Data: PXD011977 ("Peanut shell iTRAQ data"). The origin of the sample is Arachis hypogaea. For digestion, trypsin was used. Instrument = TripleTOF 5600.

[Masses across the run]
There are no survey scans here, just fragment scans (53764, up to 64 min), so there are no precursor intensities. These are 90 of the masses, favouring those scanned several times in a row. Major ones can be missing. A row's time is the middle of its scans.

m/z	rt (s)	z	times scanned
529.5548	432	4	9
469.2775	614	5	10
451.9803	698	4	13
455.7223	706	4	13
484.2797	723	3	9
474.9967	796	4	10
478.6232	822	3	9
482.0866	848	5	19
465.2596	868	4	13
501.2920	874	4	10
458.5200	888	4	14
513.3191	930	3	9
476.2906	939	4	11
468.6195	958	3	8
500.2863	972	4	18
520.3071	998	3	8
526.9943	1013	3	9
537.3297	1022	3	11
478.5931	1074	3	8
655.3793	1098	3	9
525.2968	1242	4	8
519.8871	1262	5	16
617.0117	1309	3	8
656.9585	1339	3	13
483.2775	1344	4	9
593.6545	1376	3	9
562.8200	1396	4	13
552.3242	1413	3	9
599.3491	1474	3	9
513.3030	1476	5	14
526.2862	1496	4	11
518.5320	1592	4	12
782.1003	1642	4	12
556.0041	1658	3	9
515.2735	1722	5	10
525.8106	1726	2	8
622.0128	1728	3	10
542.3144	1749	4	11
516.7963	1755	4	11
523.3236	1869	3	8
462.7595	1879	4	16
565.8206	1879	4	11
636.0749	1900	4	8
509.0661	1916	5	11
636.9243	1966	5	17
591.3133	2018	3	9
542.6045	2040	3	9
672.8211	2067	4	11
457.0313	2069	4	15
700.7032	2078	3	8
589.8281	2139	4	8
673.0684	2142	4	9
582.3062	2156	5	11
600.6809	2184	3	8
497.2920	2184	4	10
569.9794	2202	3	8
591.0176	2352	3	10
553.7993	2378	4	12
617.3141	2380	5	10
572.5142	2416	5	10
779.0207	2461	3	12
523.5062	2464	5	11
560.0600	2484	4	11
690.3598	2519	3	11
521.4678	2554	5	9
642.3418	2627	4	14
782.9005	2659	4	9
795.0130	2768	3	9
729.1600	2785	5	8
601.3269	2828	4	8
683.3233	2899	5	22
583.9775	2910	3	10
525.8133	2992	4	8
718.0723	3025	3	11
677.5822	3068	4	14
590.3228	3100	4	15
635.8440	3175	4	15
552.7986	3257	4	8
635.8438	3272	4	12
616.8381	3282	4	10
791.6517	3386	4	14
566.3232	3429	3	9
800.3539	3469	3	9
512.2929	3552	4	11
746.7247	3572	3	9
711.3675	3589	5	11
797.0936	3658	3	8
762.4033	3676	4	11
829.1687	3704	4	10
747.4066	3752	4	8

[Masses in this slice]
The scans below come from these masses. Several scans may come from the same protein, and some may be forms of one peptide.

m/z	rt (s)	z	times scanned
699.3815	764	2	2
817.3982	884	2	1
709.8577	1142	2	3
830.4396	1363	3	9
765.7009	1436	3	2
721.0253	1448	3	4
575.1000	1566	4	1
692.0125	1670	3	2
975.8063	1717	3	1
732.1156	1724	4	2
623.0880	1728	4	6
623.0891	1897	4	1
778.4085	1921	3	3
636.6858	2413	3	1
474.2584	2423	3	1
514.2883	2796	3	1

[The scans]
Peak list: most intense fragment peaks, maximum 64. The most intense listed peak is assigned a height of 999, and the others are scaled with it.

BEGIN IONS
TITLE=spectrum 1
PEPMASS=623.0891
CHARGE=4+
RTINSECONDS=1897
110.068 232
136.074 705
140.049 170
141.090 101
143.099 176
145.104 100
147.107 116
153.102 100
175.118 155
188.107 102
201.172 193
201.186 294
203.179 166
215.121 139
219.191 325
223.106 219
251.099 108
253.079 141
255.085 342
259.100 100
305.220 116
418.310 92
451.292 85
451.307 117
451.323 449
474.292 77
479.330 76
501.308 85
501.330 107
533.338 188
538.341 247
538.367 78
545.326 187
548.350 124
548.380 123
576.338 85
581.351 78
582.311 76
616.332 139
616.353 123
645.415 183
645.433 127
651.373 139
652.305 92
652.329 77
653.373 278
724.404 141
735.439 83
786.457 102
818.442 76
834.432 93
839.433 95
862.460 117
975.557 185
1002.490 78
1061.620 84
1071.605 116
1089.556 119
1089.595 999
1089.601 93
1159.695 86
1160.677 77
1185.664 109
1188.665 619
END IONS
Rank 1: (+304.21)-RN(+0.98)GQTLNVLVSYDAN(+0.98)SK(+304.21) (prob. 95%)
Source protein: Alpha-methyl-mannoside-specific lectin (Ahy_B09g098983, A0A444XSL4)
Ions assigned: 451.323: y1, 538.341: y2, 653.373: y3, 724.404: y4, 839.433: y5, 1002.490: y6, 1089.556: y7, 576.338: b2, 862.460: b5, 975.557: b6, 1089.595: b7, 1188.665: b8, 651.373: b9²⁺, 616.332: b3-NH3, 1071.605: b7-H2O, 548.350: a2, 223.106: int SY-CO, 251.099: int SY, 136.074: Imm-Y

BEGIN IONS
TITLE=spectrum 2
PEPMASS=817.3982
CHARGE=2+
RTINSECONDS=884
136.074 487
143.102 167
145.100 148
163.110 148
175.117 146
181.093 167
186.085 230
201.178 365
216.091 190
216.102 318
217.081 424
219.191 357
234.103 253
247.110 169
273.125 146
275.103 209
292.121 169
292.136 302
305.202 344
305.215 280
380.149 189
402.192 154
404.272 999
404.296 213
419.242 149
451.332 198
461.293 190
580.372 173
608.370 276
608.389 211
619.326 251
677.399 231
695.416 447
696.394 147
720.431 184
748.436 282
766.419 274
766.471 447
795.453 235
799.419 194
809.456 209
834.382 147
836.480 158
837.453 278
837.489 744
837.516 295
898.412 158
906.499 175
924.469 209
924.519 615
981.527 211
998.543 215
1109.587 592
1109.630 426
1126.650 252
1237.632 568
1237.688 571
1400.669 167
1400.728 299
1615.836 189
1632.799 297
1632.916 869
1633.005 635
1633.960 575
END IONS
Rank 1: (+304.21)-VGFSAASGQQYQS (prob. 99%)
Source protein: Alpha-methyl-mannoside-specific lectin (Ahy_B09g098983, A0A444XSL4)
Ions assigned: 461.293: b2, 608.370: b3, 695.416: b4, 837.489: b6, 924.519: b7, 981.527: b8, 1109.587: b9, 1237.632: b10, 1400.728: b11, 216.102: y2-H2O, 217.081: y2-NH3, 380.149: y3-NH3, 677.399: b4-H2O, 748.436: b5-H2O, 906.499: b7-H2O, 580.372: a3, 136.074: Imm-Y

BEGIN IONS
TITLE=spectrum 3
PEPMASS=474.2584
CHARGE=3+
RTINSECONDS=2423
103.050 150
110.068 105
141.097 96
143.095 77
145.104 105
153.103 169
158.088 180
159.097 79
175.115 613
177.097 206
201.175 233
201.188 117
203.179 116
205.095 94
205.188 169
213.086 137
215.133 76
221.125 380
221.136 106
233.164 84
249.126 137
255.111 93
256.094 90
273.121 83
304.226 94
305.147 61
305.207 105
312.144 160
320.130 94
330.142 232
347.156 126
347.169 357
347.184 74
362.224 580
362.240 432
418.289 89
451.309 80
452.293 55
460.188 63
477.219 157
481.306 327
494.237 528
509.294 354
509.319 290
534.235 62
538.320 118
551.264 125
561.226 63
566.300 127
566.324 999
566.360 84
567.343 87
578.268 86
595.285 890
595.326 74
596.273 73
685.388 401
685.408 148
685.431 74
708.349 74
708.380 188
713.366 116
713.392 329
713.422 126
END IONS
Rank 1: (+304.21)-GFGFITFGDR (prob. 99%)
Source protein: Glycine-rich RNA-binding protein (Ahy_B09g099806, A0A444XUR7)
Ions assigned: 347.169: y3, 494.237: y4, 595.285: y5, 708.380: y6, 362.240: b1, 509.294: b2, 566.324: b3, 713.392: b4, 273.121: y2-NH3, 330.142: y3-NH3, 477.219: y4-NH3, 578.268: y5-NH3, 481.306: a2, 538.320: a3, 249.126: int TF

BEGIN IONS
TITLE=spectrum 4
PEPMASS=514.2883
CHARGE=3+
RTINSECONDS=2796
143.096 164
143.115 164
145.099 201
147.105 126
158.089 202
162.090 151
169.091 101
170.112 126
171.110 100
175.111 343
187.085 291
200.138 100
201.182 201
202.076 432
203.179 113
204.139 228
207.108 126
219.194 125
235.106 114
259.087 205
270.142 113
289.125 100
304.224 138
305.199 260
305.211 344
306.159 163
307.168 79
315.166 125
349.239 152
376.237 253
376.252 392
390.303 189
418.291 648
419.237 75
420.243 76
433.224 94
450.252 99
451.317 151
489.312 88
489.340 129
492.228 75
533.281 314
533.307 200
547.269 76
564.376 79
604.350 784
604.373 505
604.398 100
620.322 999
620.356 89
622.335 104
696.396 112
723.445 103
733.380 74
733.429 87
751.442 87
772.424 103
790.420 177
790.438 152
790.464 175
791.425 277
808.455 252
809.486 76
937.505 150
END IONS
Rank 1: (+304.21)-IADFGLSNIMR (prob. 99%)
Source protein: non-specific serine/threonine protein kinase (Ahy_A10g047601, A0A445B2Z7)
Ions assigned: 306.159: y2, 419.237: y3, 533.281: y4, 620.322: y5, 790.420: y7, 937.505: y8, 418.291: b1, 489.340: b2, 604.350: b3, 751.442: b4, 808.455: b5, 772.424: y7-H2O, 733.429: b4-H2O, 790.438: b5-H2O, 390.303: a1, 315.166: int LSN, 305.211: tag ion

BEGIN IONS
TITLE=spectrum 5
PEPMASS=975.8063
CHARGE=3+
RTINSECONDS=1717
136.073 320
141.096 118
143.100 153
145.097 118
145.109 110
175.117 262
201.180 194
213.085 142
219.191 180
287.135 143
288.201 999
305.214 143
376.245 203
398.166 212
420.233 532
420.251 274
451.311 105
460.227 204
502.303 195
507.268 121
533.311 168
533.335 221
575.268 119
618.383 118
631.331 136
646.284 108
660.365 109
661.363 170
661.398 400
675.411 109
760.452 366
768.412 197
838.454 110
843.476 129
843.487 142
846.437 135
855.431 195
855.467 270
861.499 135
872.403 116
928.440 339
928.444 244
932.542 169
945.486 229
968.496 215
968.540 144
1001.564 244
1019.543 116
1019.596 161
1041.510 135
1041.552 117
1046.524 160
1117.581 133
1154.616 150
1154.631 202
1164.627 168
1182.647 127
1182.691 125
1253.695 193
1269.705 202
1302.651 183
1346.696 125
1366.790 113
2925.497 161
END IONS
Rank 1: (+304.21)-N(+0.98)LQVTASYPDGQSYQLSHEVDLR (prob. 99%)
Source protein: a variant or close relative of Alpha-methyl-mannoside-specific lectin (Ahy_B09g098983, A0A444XSL4)
Ions assigned: 175.117: y1, 288.201: y2, 502.303: y4, 631.331: y5, 768.412: y6, 855.431: y7, 1346.696: y11, 872.403: y15²⁺, 420.233: b1, 760.452: b4, 861.499: b5, 932.542: b6, 1182.647: b8, 843.487: b5-H2O, 1001.564: b7-H2O, 1164.627: b8-H2O, 1154.631: a8, 398.166: int PDGQ, 136.073: Imm-Y, 305.214: tag ion

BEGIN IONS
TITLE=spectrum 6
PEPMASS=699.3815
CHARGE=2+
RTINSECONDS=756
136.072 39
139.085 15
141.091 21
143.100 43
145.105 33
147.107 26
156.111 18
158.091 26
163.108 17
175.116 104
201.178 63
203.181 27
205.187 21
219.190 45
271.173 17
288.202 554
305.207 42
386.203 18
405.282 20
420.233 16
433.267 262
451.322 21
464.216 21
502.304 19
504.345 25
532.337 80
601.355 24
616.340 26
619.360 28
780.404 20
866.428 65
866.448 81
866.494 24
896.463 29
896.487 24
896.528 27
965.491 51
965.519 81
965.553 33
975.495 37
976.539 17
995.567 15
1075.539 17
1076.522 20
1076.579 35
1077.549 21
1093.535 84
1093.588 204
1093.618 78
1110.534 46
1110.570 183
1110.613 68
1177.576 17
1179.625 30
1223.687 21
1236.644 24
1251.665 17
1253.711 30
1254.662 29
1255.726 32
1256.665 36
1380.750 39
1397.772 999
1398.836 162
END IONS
Rank 1: (+304.21)-QVSYNVDLR (prob. 99%)
Source protein: Alpha-methyl-mannoside-specific lectin (Ahy_B09g098983, A0A444XSL4)
Ions assigned: 175.116: y1, 288.202: y2, 502.304: y4, 616.340: y5, 866.428: y7, 965.491: y8, 433.267: b1, 532.337: b2, 619.360: b3, 896.487: b5, 1110.570: b7, 158.091: y1-NH3, 271.173: y2-NH3, 386.203: y3-NH3, 601.355: b3-H2O, 1093.535: b7-NH3, 405.282: a1, 504.345: a2, 1397.772: precursor

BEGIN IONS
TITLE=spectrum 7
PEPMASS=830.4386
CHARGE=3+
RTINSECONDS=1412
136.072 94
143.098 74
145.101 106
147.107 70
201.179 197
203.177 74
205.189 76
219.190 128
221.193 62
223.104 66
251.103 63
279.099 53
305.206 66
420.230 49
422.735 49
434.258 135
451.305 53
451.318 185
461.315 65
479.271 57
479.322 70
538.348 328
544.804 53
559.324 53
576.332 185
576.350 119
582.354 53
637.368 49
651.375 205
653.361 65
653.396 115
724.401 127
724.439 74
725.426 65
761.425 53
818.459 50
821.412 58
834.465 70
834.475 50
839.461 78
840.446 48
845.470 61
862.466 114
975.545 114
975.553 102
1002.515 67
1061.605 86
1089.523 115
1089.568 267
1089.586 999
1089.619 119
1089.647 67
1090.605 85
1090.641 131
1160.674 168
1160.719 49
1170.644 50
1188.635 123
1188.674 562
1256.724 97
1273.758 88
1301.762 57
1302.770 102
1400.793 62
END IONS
Same neutral mass as scan 1, in a different charge state, but 8 min earlier. Recurring here: that scan's b5, b6, b7, b8, b9²⁺, y1, y2 and y4.
Rank 1: (+304.21)-RN(+0.98)GQTLNVLVSYDAN(+0.98)SK(+304.21) (prob. 95%)
Source protein: Alpha-methyl-mannoside-specific lectin (Ahy_B09g098983, A0A444XSL4)
Ions assigned: 451.318: y1, 538.348: y2, 724.401: y4, 420.230: y5²⁺, 1002.515: y6, 1089.523: y7, 461.315: b1, 576.332: b2, 761.425: b4, 862.466: b5, 975.553: b6, 1089.586: b7, 1188.674: b8, 1301.762: b9, 651.375: b9²⁺, 1400.793: b10, 559.324: b2-NH3, 422.735: b5-H2O²⁺, 479.271: b6-H2O²⁺, 1170.644: b8-H2O, 834.475: a5, 1061.605: a7, 1160.674: a8, 1273.758: a9, 251.103: int SY, 279.099: int YD

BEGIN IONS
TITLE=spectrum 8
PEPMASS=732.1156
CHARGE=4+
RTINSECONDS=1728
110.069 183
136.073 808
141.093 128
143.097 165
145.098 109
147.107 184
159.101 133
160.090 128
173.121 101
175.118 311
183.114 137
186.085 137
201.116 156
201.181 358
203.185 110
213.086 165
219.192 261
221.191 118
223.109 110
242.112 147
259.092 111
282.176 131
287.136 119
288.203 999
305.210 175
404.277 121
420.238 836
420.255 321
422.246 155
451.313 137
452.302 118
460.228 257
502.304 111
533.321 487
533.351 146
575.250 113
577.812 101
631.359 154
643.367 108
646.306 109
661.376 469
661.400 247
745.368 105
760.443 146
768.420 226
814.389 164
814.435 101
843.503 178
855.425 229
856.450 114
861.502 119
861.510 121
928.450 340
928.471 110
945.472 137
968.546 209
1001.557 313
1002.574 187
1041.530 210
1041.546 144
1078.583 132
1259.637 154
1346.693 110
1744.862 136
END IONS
Same neutral mass as scan 5, at another charge and at about the same time. Recurring here: that scan's b1, b4, b5, y1, y2, y4, y7 and y11.
Rank 1: (+304.21)-N(+0.98)LQVTASYPDGQSYQLSHEVDLR (prob. 99%)
Source protein: a variant or close relative of Alpha-methyl-mannoside-specific lectin (Ahy_B09g098983, A0A444XSL4)
Ions assigned: 175.118: y1, 288.203: y2, 502.304: y4, 855.425: y7, 1259.637: y10, 1346.693: y11, 420.238: b1, 533.321: b2, 661.376: b3, 760.443: b4, 861.502: b5, 1078.583: y9-H2O, 643.367: b3-H2O, 843.503: b5-H2O, 1001.557: b7-H2O, 186.085: int GQ, 213.086: int PD, 110.069: Imm-H, 136.073: Imm-Y, 305.210: tag ion

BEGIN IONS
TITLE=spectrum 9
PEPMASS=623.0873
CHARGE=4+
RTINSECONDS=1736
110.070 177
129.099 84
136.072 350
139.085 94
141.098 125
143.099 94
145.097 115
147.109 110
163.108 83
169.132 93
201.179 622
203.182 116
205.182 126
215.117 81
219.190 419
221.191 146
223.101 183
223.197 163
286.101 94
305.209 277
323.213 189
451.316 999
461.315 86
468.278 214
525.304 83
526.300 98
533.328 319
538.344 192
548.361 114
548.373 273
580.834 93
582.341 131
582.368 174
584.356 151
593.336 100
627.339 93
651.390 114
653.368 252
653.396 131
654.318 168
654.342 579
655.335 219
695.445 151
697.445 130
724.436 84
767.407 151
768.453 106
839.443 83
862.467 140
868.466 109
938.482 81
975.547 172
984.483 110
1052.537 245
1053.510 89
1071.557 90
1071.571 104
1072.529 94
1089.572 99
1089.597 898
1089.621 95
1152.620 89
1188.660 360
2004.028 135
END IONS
Same precursor as scan 1, but 3 min earlier. The peaks in common include that scan's b5, b6, b7, b8, y1, y2, y3 and y5.
Rank 1: (+304.21)-RN(+0.98)GQTLNVLVSYDAN(+0.98)SK(+304.21) (prob. 85%); (+304.21)-RNGQ(+0.98)TLNVLVSYDAN(+0.98)SK(+304.21) (prob. 5%)
These differ only in where the modification sits.
Source protein: Alpha-methyl-mannoside-specific lectin (Ahy_B09g098983, A0A444XSL4)
Ions assigned (best match): 451.316: y1, 538.344: y2, 653.368: y3, 839.443: y5, 461.315: b1, 862.467: b5, 975.547: b6, 1089.597: b7, 1188.660: b8, 651.390: b9²⁺, 984.483: y6-H2O, 1072.529: y7-NH3, 1071.571: b7-H2O, 305.209: tag ion

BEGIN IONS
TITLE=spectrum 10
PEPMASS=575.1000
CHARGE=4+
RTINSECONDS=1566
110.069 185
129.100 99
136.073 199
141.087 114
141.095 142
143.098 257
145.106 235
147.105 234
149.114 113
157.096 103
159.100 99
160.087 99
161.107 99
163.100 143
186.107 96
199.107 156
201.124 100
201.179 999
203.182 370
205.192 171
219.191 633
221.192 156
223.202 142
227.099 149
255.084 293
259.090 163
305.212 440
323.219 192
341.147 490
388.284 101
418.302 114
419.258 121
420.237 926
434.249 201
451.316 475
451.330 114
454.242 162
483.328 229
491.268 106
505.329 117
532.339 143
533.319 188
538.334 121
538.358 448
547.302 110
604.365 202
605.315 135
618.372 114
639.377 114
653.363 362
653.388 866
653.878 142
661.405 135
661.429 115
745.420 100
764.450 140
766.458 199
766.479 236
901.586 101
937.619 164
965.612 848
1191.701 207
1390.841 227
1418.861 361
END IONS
Rank 1: (+304.21)-DLK(+304.21)PENLLLDSK(+304.21) (prob. 99%)
Source protein: non-specific serine/threonine protein kinase (Ahy_A10g047601, A0A445B2Z7)
Ions assigned: 451.316: y1, 538.358: y2, 653.388: y3, 766.458: y4, 618.372: y8²⁺, 420.237: b1, 533.319: b2, 965.612: b3, 1191.701: b5, 1418.861: b7, 766.479: b8²⁺, 505.329: a2, 937.619: a3, 1390.841: a7, 341.147: int PEN, 305.212: tag ion

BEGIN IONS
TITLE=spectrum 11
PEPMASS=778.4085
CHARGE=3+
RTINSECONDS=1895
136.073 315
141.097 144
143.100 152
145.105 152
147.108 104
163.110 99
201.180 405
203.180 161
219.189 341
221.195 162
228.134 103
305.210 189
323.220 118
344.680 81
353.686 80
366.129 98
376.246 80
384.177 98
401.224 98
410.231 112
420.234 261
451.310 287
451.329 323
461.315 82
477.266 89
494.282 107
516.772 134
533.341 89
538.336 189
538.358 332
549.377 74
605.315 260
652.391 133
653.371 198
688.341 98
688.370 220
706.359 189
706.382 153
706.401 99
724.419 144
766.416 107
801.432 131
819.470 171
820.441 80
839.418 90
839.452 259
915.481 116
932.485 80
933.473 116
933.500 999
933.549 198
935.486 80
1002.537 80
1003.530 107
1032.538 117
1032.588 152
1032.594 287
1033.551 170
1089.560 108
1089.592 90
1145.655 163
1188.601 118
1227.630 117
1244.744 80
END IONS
Compared with scan 7, this peptide measures about 156.09 Da lighter. Recurring here: scan 7's y1 and y2. Moved by the same mass: that scan's b2 to 420.234 (b1 here), b5 to 706.359 (b4 here), b7 to 933.500 (b6 here), b9 to 1145.655 (b8 here).
Rank 1: (+304.21)-N(+0.98)GQTLNVLVSYDAN(+0.98)SK(+304.21) (prob. 98%)
Source protein: Alpha-methyl-mannoside-specific lectin (Ahy_B09g098983, A0A444XSL4)
Ions assigned: 451.310: y1, 538.358: y2, 653.371: y3, 724.419: y4, 839.452: y5, 1188.601: y8, 420.234: b1, 477.266: b2, 605.315: b3, 706.359: b4, 933.500: b6, 1145.655: b8, 706.401: y4-H2O, 688.370: b4-H2O, 801.432: b5-H2O, 915.481: b6-H2O, 366.129: int SYD, 136.073: Imm-Y

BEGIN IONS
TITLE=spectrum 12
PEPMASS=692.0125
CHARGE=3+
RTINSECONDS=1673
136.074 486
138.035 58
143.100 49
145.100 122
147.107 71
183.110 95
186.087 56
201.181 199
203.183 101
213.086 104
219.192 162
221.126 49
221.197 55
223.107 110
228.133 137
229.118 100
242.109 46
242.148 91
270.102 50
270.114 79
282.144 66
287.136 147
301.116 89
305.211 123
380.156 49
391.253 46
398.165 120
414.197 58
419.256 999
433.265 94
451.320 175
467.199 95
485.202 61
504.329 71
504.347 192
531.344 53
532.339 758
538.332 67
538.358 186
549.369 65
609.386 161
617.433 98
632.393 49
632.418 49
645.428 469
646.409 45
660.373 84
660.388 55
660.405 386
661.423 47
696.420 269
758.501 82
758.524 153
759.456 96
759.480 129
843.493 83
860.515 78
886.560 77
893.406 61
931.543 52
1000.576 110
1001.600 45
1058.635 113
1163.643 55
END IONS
Rank 1: (+304.21)-NLQVTASYPDGQSYQV (prob. 90%)
Source protein: Alpha-methyl-mannoside-specific lectin (Ahy_B09g098983, A0A444XSL4)
Ions assigned: 893.406: y8, 419.256: b1, 532.339: b2, 660.405: b3, 759.456: b4, 860.515: b5, 931.543: b6, 228.133: y2-H2O, 229.118: y2-NH3, 843.493: b5-NH3, 1000.576: b7-H2O, 1163.643: b8-H2O, 504.347: a2, 632.393: a3, 186.087: int GQ, 213.086: int PD, 242.148: int LQ, 301.116: int DGQ, 398.165: int PDGQ, 485.202: int PDGQS, 136.074: Imm-Y, 305.211: tag ion

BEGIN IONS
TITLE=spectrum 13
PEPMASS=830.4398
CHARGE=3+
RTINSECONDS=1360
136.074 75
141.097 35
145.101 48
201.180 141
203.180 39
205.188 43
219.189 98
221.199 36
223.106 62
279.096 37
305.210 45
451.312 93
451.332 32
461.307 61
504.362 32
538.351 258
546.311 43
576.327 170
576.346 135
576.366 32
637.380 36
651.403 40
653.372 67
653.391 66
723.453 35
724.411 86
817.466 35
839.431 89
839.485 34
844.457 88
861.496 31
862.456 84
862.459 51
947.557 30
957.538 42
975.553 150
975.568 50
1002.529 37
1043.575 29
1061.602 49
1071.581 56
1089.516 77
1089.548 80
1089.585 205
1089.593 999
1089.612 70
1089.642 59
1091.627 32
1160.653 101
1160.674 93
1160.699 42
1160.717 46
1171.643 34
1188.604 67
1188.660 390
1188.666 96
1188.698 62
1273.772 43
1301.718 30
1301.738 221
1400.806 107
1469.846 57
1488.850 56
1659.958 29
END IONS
The same precursor as scan 7. The peaks in common include scan 7's b6, b7, b8, b9, b10, y1, y2 and y4.
Rank 1: (+304.21)-RN(+0.98)GQTLNVLVSYDAN(+0.98)SK(+304.21) (prob. 85%); (+304.21)-R(+0.98)NGQTLNVLVSYDAN(+0.98)SK(+304.21) (prob. 10%)
These differ only in where the modification sits.
Source protein: Alpha-methyl-mannoside-specific lectin (Ahy_B09g098983, A0A444XSL4)
Ions assigned (best match): 451.312: y1, 538.351: y2, 653.372: y3, 724.411: y4, 839.431: y5, 1089.548: y7, 1188.604: y8, 461.307: b1, 576.346: b2, 862.459: b5, 975.553: b6, 1089.593: b7, 1188.666: b8, 1301.738: b9, 1400.806: b10, 844.457: b5-H2O, 957.538: b6-H2O, 1071.581: b7-H2O, 1171.643: b8-NH3, 1469.846: b11-H2O, 947.557: a6, 1061.602: a7, 279.096: int YD, 136.074: Imm-Y, 305.210: tag ion

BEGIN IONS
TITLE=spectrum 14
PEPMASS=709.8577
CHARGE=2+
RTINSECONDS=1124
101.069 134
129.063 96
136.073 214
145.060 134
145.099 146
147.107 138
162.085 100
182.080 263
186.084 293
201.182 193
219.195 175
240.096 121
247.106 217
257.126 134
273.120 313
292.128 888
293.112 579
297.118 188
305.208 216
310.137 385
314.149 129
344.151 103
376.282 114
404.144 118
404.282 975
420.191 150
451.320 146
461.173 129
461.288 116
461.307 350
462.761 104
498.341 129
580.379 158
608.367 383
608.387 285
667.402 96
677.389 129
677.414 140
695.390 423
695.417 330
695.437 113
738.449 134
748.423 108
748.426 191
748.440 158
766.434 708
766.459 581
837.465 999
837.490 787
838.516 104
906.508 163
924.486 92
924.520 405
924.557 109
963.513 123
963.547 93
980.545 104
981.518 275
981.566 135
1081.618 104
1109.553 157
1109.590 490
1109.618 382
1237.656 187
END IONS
Compared with scan 2, the neutral mass is about 215.08 Da lighter. The peaks in common include that scan's b3, b7, b8, b9 and b10.
Rank 1: (+304.21)-VGFSAASGQQY (prob. 99%)
Source protein: Alpha-methyl-mannoside-specific lectin (Ahy_B09g098983, A0A444XSL4)
Ions assigned: 182.080: y1, 310.137: y2, 404.282: b1, 461.307: b2, 608.367: b3, 695.390: b4, 766.434: b5, 837.465: b6, 924.520: b7, 981.518: b8, 1109.590: b9, 1237.656: b10, 292.128: y2-H2O, 293.112: y2-NH3, 677.389: b4-H2O, 748.426: b5-H2O, 906.508: b7-H2O, 963.513: b8-H2O, 376.282: a1, 580.379: a3, 667.402: a4, 145.060: int SG, 273.120: int SGQ, 101.069: Imm-Q, 136.073: Imm-Y, 305.208: tag ion

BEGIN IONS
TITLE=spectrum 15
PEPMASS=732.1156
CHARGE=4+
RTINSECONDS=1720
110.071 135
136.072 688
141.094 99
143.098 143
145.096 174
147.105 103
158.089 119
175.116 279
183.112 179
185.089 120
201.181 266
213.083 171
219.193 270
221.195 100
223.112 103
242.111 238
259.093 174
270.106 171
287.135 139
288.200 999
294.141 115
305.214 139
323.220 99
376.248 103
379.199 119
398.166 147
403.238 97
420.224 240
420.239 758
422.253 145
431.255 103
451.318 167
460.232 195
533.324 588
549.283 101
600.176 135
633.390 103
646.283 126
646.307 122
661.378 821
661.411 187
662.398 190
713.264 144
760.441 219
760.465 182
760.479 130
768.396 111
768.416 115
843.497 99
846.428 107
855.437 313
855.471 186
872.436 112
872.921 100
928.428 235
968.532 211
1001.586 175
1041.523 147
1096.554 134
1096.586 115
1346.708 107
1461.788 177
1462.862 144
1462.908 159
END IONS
The same precursor as scan 8 and at about the same time. Shared peaks include scan 8's b1, b2, b3, b4, y1, y2 and y7.
Rank 1: (+304.21)-N(+0.98)LQVTASYPDGQSYQLSHEVDLR (prob. 99%)
Source protein: a variant or close relative of Alpha-methyl-mannoside-specific lectin (Ahy_B09g098983, A0A444XSL4)
Ions assigned: 175.116: y1, 288.200: y2, 403.238: y3, 768.396: y6, 855.437: y7, 968.532: y8, 1096.586: y9, 420.239: b1, 533.324: b2, 661.378: b3, 760.441: b4, 843.497: b5-H2O, 633.390: a3, 270.106: int PDG, 398.166: int PDGQ, 110.071: Imm-H, 305.214: tag ion

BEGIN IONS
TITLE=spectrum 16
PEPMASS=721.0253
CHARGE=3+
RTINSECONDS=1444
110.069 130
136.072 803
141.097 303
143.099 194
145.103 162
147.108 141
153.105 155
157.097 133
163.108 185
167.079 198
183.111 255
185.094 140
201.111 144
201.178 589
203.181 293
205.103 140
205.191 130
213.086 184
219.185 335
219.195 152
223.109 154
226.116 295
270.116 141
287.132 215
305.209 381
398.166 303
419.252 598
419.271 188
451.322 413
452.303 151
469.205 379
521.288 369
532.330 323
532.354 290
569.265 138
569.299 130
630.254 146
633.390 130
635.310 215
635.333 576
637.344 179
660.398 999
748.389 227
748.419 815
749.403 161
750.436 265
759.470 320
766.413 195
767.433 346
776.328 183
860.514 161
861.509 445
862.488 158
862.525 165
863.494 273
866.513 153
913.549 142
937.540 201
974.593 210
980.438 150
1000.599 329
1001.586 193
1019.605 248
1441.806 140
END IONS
Relative to scan 12, the neutral mass is about 87.04 Da heavier. Recurring here: scan 12's b1, b2, b3, b4 and b5. Shifted by that mass: that scan's y8 to 980.438 (y9 here).
Rank 1: (+304.21)-NLQVTASYPDGQSYQVS (prob. 65%); something unlisted (prob. 35%)
Source protein: Alpha-methyl-mannoside-specific lectin (Ahy_B09g098983, A0A444XSL4), if the peptide is right
Ions assigned: 980.438: y9, 419.252: b1, 532.330: b2, 660.398: b3, 759.470: b4, 860.514: b5, 913.549: b6-H2O

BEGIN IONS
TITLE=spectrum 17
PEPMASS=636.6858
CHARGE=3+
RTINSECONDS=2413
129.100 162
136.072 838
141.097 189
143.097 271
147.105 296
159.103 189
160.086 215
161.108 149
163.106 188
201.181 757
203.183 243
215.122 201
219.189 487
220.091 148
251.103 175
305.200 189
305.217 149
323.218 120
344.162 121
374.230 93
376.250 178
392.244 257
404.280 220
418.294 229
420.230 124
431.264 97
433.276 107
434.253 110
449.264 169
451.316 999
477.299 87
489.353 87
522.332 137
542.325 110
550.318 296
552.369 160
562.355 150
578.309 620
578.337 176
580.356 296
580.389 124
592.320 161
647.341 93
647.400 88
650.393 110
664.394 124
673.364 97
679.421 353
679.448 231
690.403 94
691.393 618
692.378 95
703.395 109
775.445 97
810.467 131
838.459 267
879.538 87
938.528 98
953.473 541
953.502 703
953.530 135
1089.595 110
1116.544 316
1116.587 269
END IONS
Rank 1: (+304.21)-SGELFDYIVEK(+304.21) (prob. 99%)
Source protein: a variant or close relative of non-specific serine/threonine protein kinase (Ahy_A10g047601, A0A445B2Z7)
Ions assigned: 451.316: y1, 580.356: y2, 679.421: y3, 392.244: b1, 449.264: b2, 578.309: b3, 691.393: b4, 838.459: b5, 953.502: b6, 1116.544: b7, 562.355: y2-H2O, 550.318: a3, 810.467: a5

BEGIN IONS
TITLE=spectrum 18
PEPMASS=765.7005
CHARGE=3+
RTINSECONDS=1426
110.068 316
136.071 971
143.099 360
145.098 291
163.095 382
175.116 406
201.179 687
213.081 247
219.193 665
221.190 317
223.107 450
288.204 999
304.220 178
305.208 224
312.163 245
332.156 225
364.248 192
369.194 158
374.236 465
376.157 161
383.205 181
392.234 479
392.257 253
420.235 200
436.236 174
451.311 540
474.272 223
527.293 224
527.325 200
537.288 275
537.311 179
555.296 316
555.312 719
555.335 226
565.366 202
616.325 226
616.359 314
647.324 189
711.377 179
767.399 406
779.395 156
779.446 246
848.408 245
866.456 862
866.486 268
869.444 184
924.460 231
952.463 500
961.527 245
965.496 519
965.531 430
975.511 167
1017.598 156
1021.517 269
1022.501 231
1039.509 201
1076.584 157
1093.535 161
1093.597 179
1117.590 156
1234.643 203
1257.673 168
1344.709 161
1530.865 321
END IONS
Compared with scan 6, the neutral mass is about 897.33 Da heavier. The peaks in common include that scan's y1, y2 and y8.
Rank 1: (+304.21)-SYPDGQSYQVSYNVDLR (prob. 99%)
Source protein: Alpha-methyl-mannoside-specific lectin (Ahy_B09g098983, A0A444XSL4)
Ions assigned: 175.116: y1, 288.204: y2, 779.395: y6, 965.496: y8, 555.312: b2, 767.399: b4, 952.463: b6, 1039.509: b7, 537.288: b2-H2O, 364.248: a1

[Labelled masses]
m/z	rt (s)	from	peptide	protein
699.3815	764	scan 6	(+304.21)-QVSYNVDLR	Alpha-methyl-mannoside-specific lectin (A0A444XSL4)
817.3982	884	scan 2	(+304.21)-VGFSAASGQQYQS	Alpha-methyl-mannoside-specific lectin (A0A444XSL4)
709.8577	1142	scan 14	(+304.21)-VGFSAASGQQY	Alpha-methyl-mannoside-specific lectin (A0A444XSL4)
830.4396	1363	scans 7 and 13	(+304.21)-RN(+0.98)GQTLNVLVSYDAN(+0.98)SK(+304.21)	Alpha-methyl-mannoside-specific lectin (A0A444XSL4)
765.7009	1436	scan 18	(+304.21)-SYPDGQSYQVSYNVDLR	Alpha-methyl-mannoside-specific lectin (A0A444XSL4)
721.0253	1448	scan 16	(+304.21)-NLQVTASYPDGQSYQVS (uncertain)	Alpha-methyl-mannoside-specific lectin (A0A444XSL4), if the peptide is right
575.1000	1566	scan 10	(+304.21)-DLK(+304.21)PENLLLDSK(+304.21)	non-specific serine/threonine protein kinase (A0A445B2Z7)
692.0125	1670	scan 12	(+304.21)-NLQVTASYPDGQSYQV	Alpha-methyl-mannoside-specific lectin (A0A444XSL4)
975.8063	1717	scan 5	(+304.21)-N(+0.98)LQVTASYPDGQSYQLSHEVDLR	a variant or close relative of Alpha-methyl-mannoside-specific lectin (A0A444XSL4)
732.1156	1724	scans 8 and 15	(+304.21)-N(+0.98)LQVTASYPDGQSYQLSHEVDLR	a variant or close relative of Alpha-methyl-mannoside-specific lectin (A0A444XSL4)
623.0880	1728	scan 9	(+304.21)-RN(+0.98)GQTLNVLVSYDAN(+0.98)SK(+304.21) (site uncertain)	Alpha-methyl-mannoside-specific lectin (A0A444XSL4)
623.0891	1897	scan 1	(+304.21)-RN(+0.98)GQTLNVLVSYDAN(+0.98)SK(+304.21)	Alpha-methyl-mannoside-specific lectin (A0A444XSL4)
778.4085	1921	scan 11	(+304.21)-N(+0.98)GQTLNVLVSYDAN(+0.98)SK(+304.21)	Alpha-methyl-mannoside-specific lectin (A0A444XSL4)
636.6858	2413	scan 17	(+304.21)-SGELFDYIVEK(+304.21)	a variant or close relative of non-specific serine/threonine protein kinase (A0A445B2Z7)
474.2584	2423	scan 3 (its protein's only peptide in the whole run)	(+304.21)-GFGFITFGDR	Glycine-rich RNA-binding protein (A0A444XUR7) (rests on one peptide)
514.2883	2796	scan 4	(+304.21)-IADFGLSNIMR	non-specific serine/threonine protein kinase (A0A445B2Z7)

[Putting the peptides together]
- Scans 1, 2, 5, 6, 7, 8, 9, 11, 12, 13, 14, 15 and 18: 8 peptides of Alpha-methyl-mannoside-specific lectin (Ahy_B09g098983, A0A444XSL4) or of its close relatives. Scan 16 may belong here too.
- Scans 4, 10 and 17: 3 peptides of non-specific serine/threonine protein kinase (Ahy_A10g047601, A0A445B2Z7) or of its close relatives.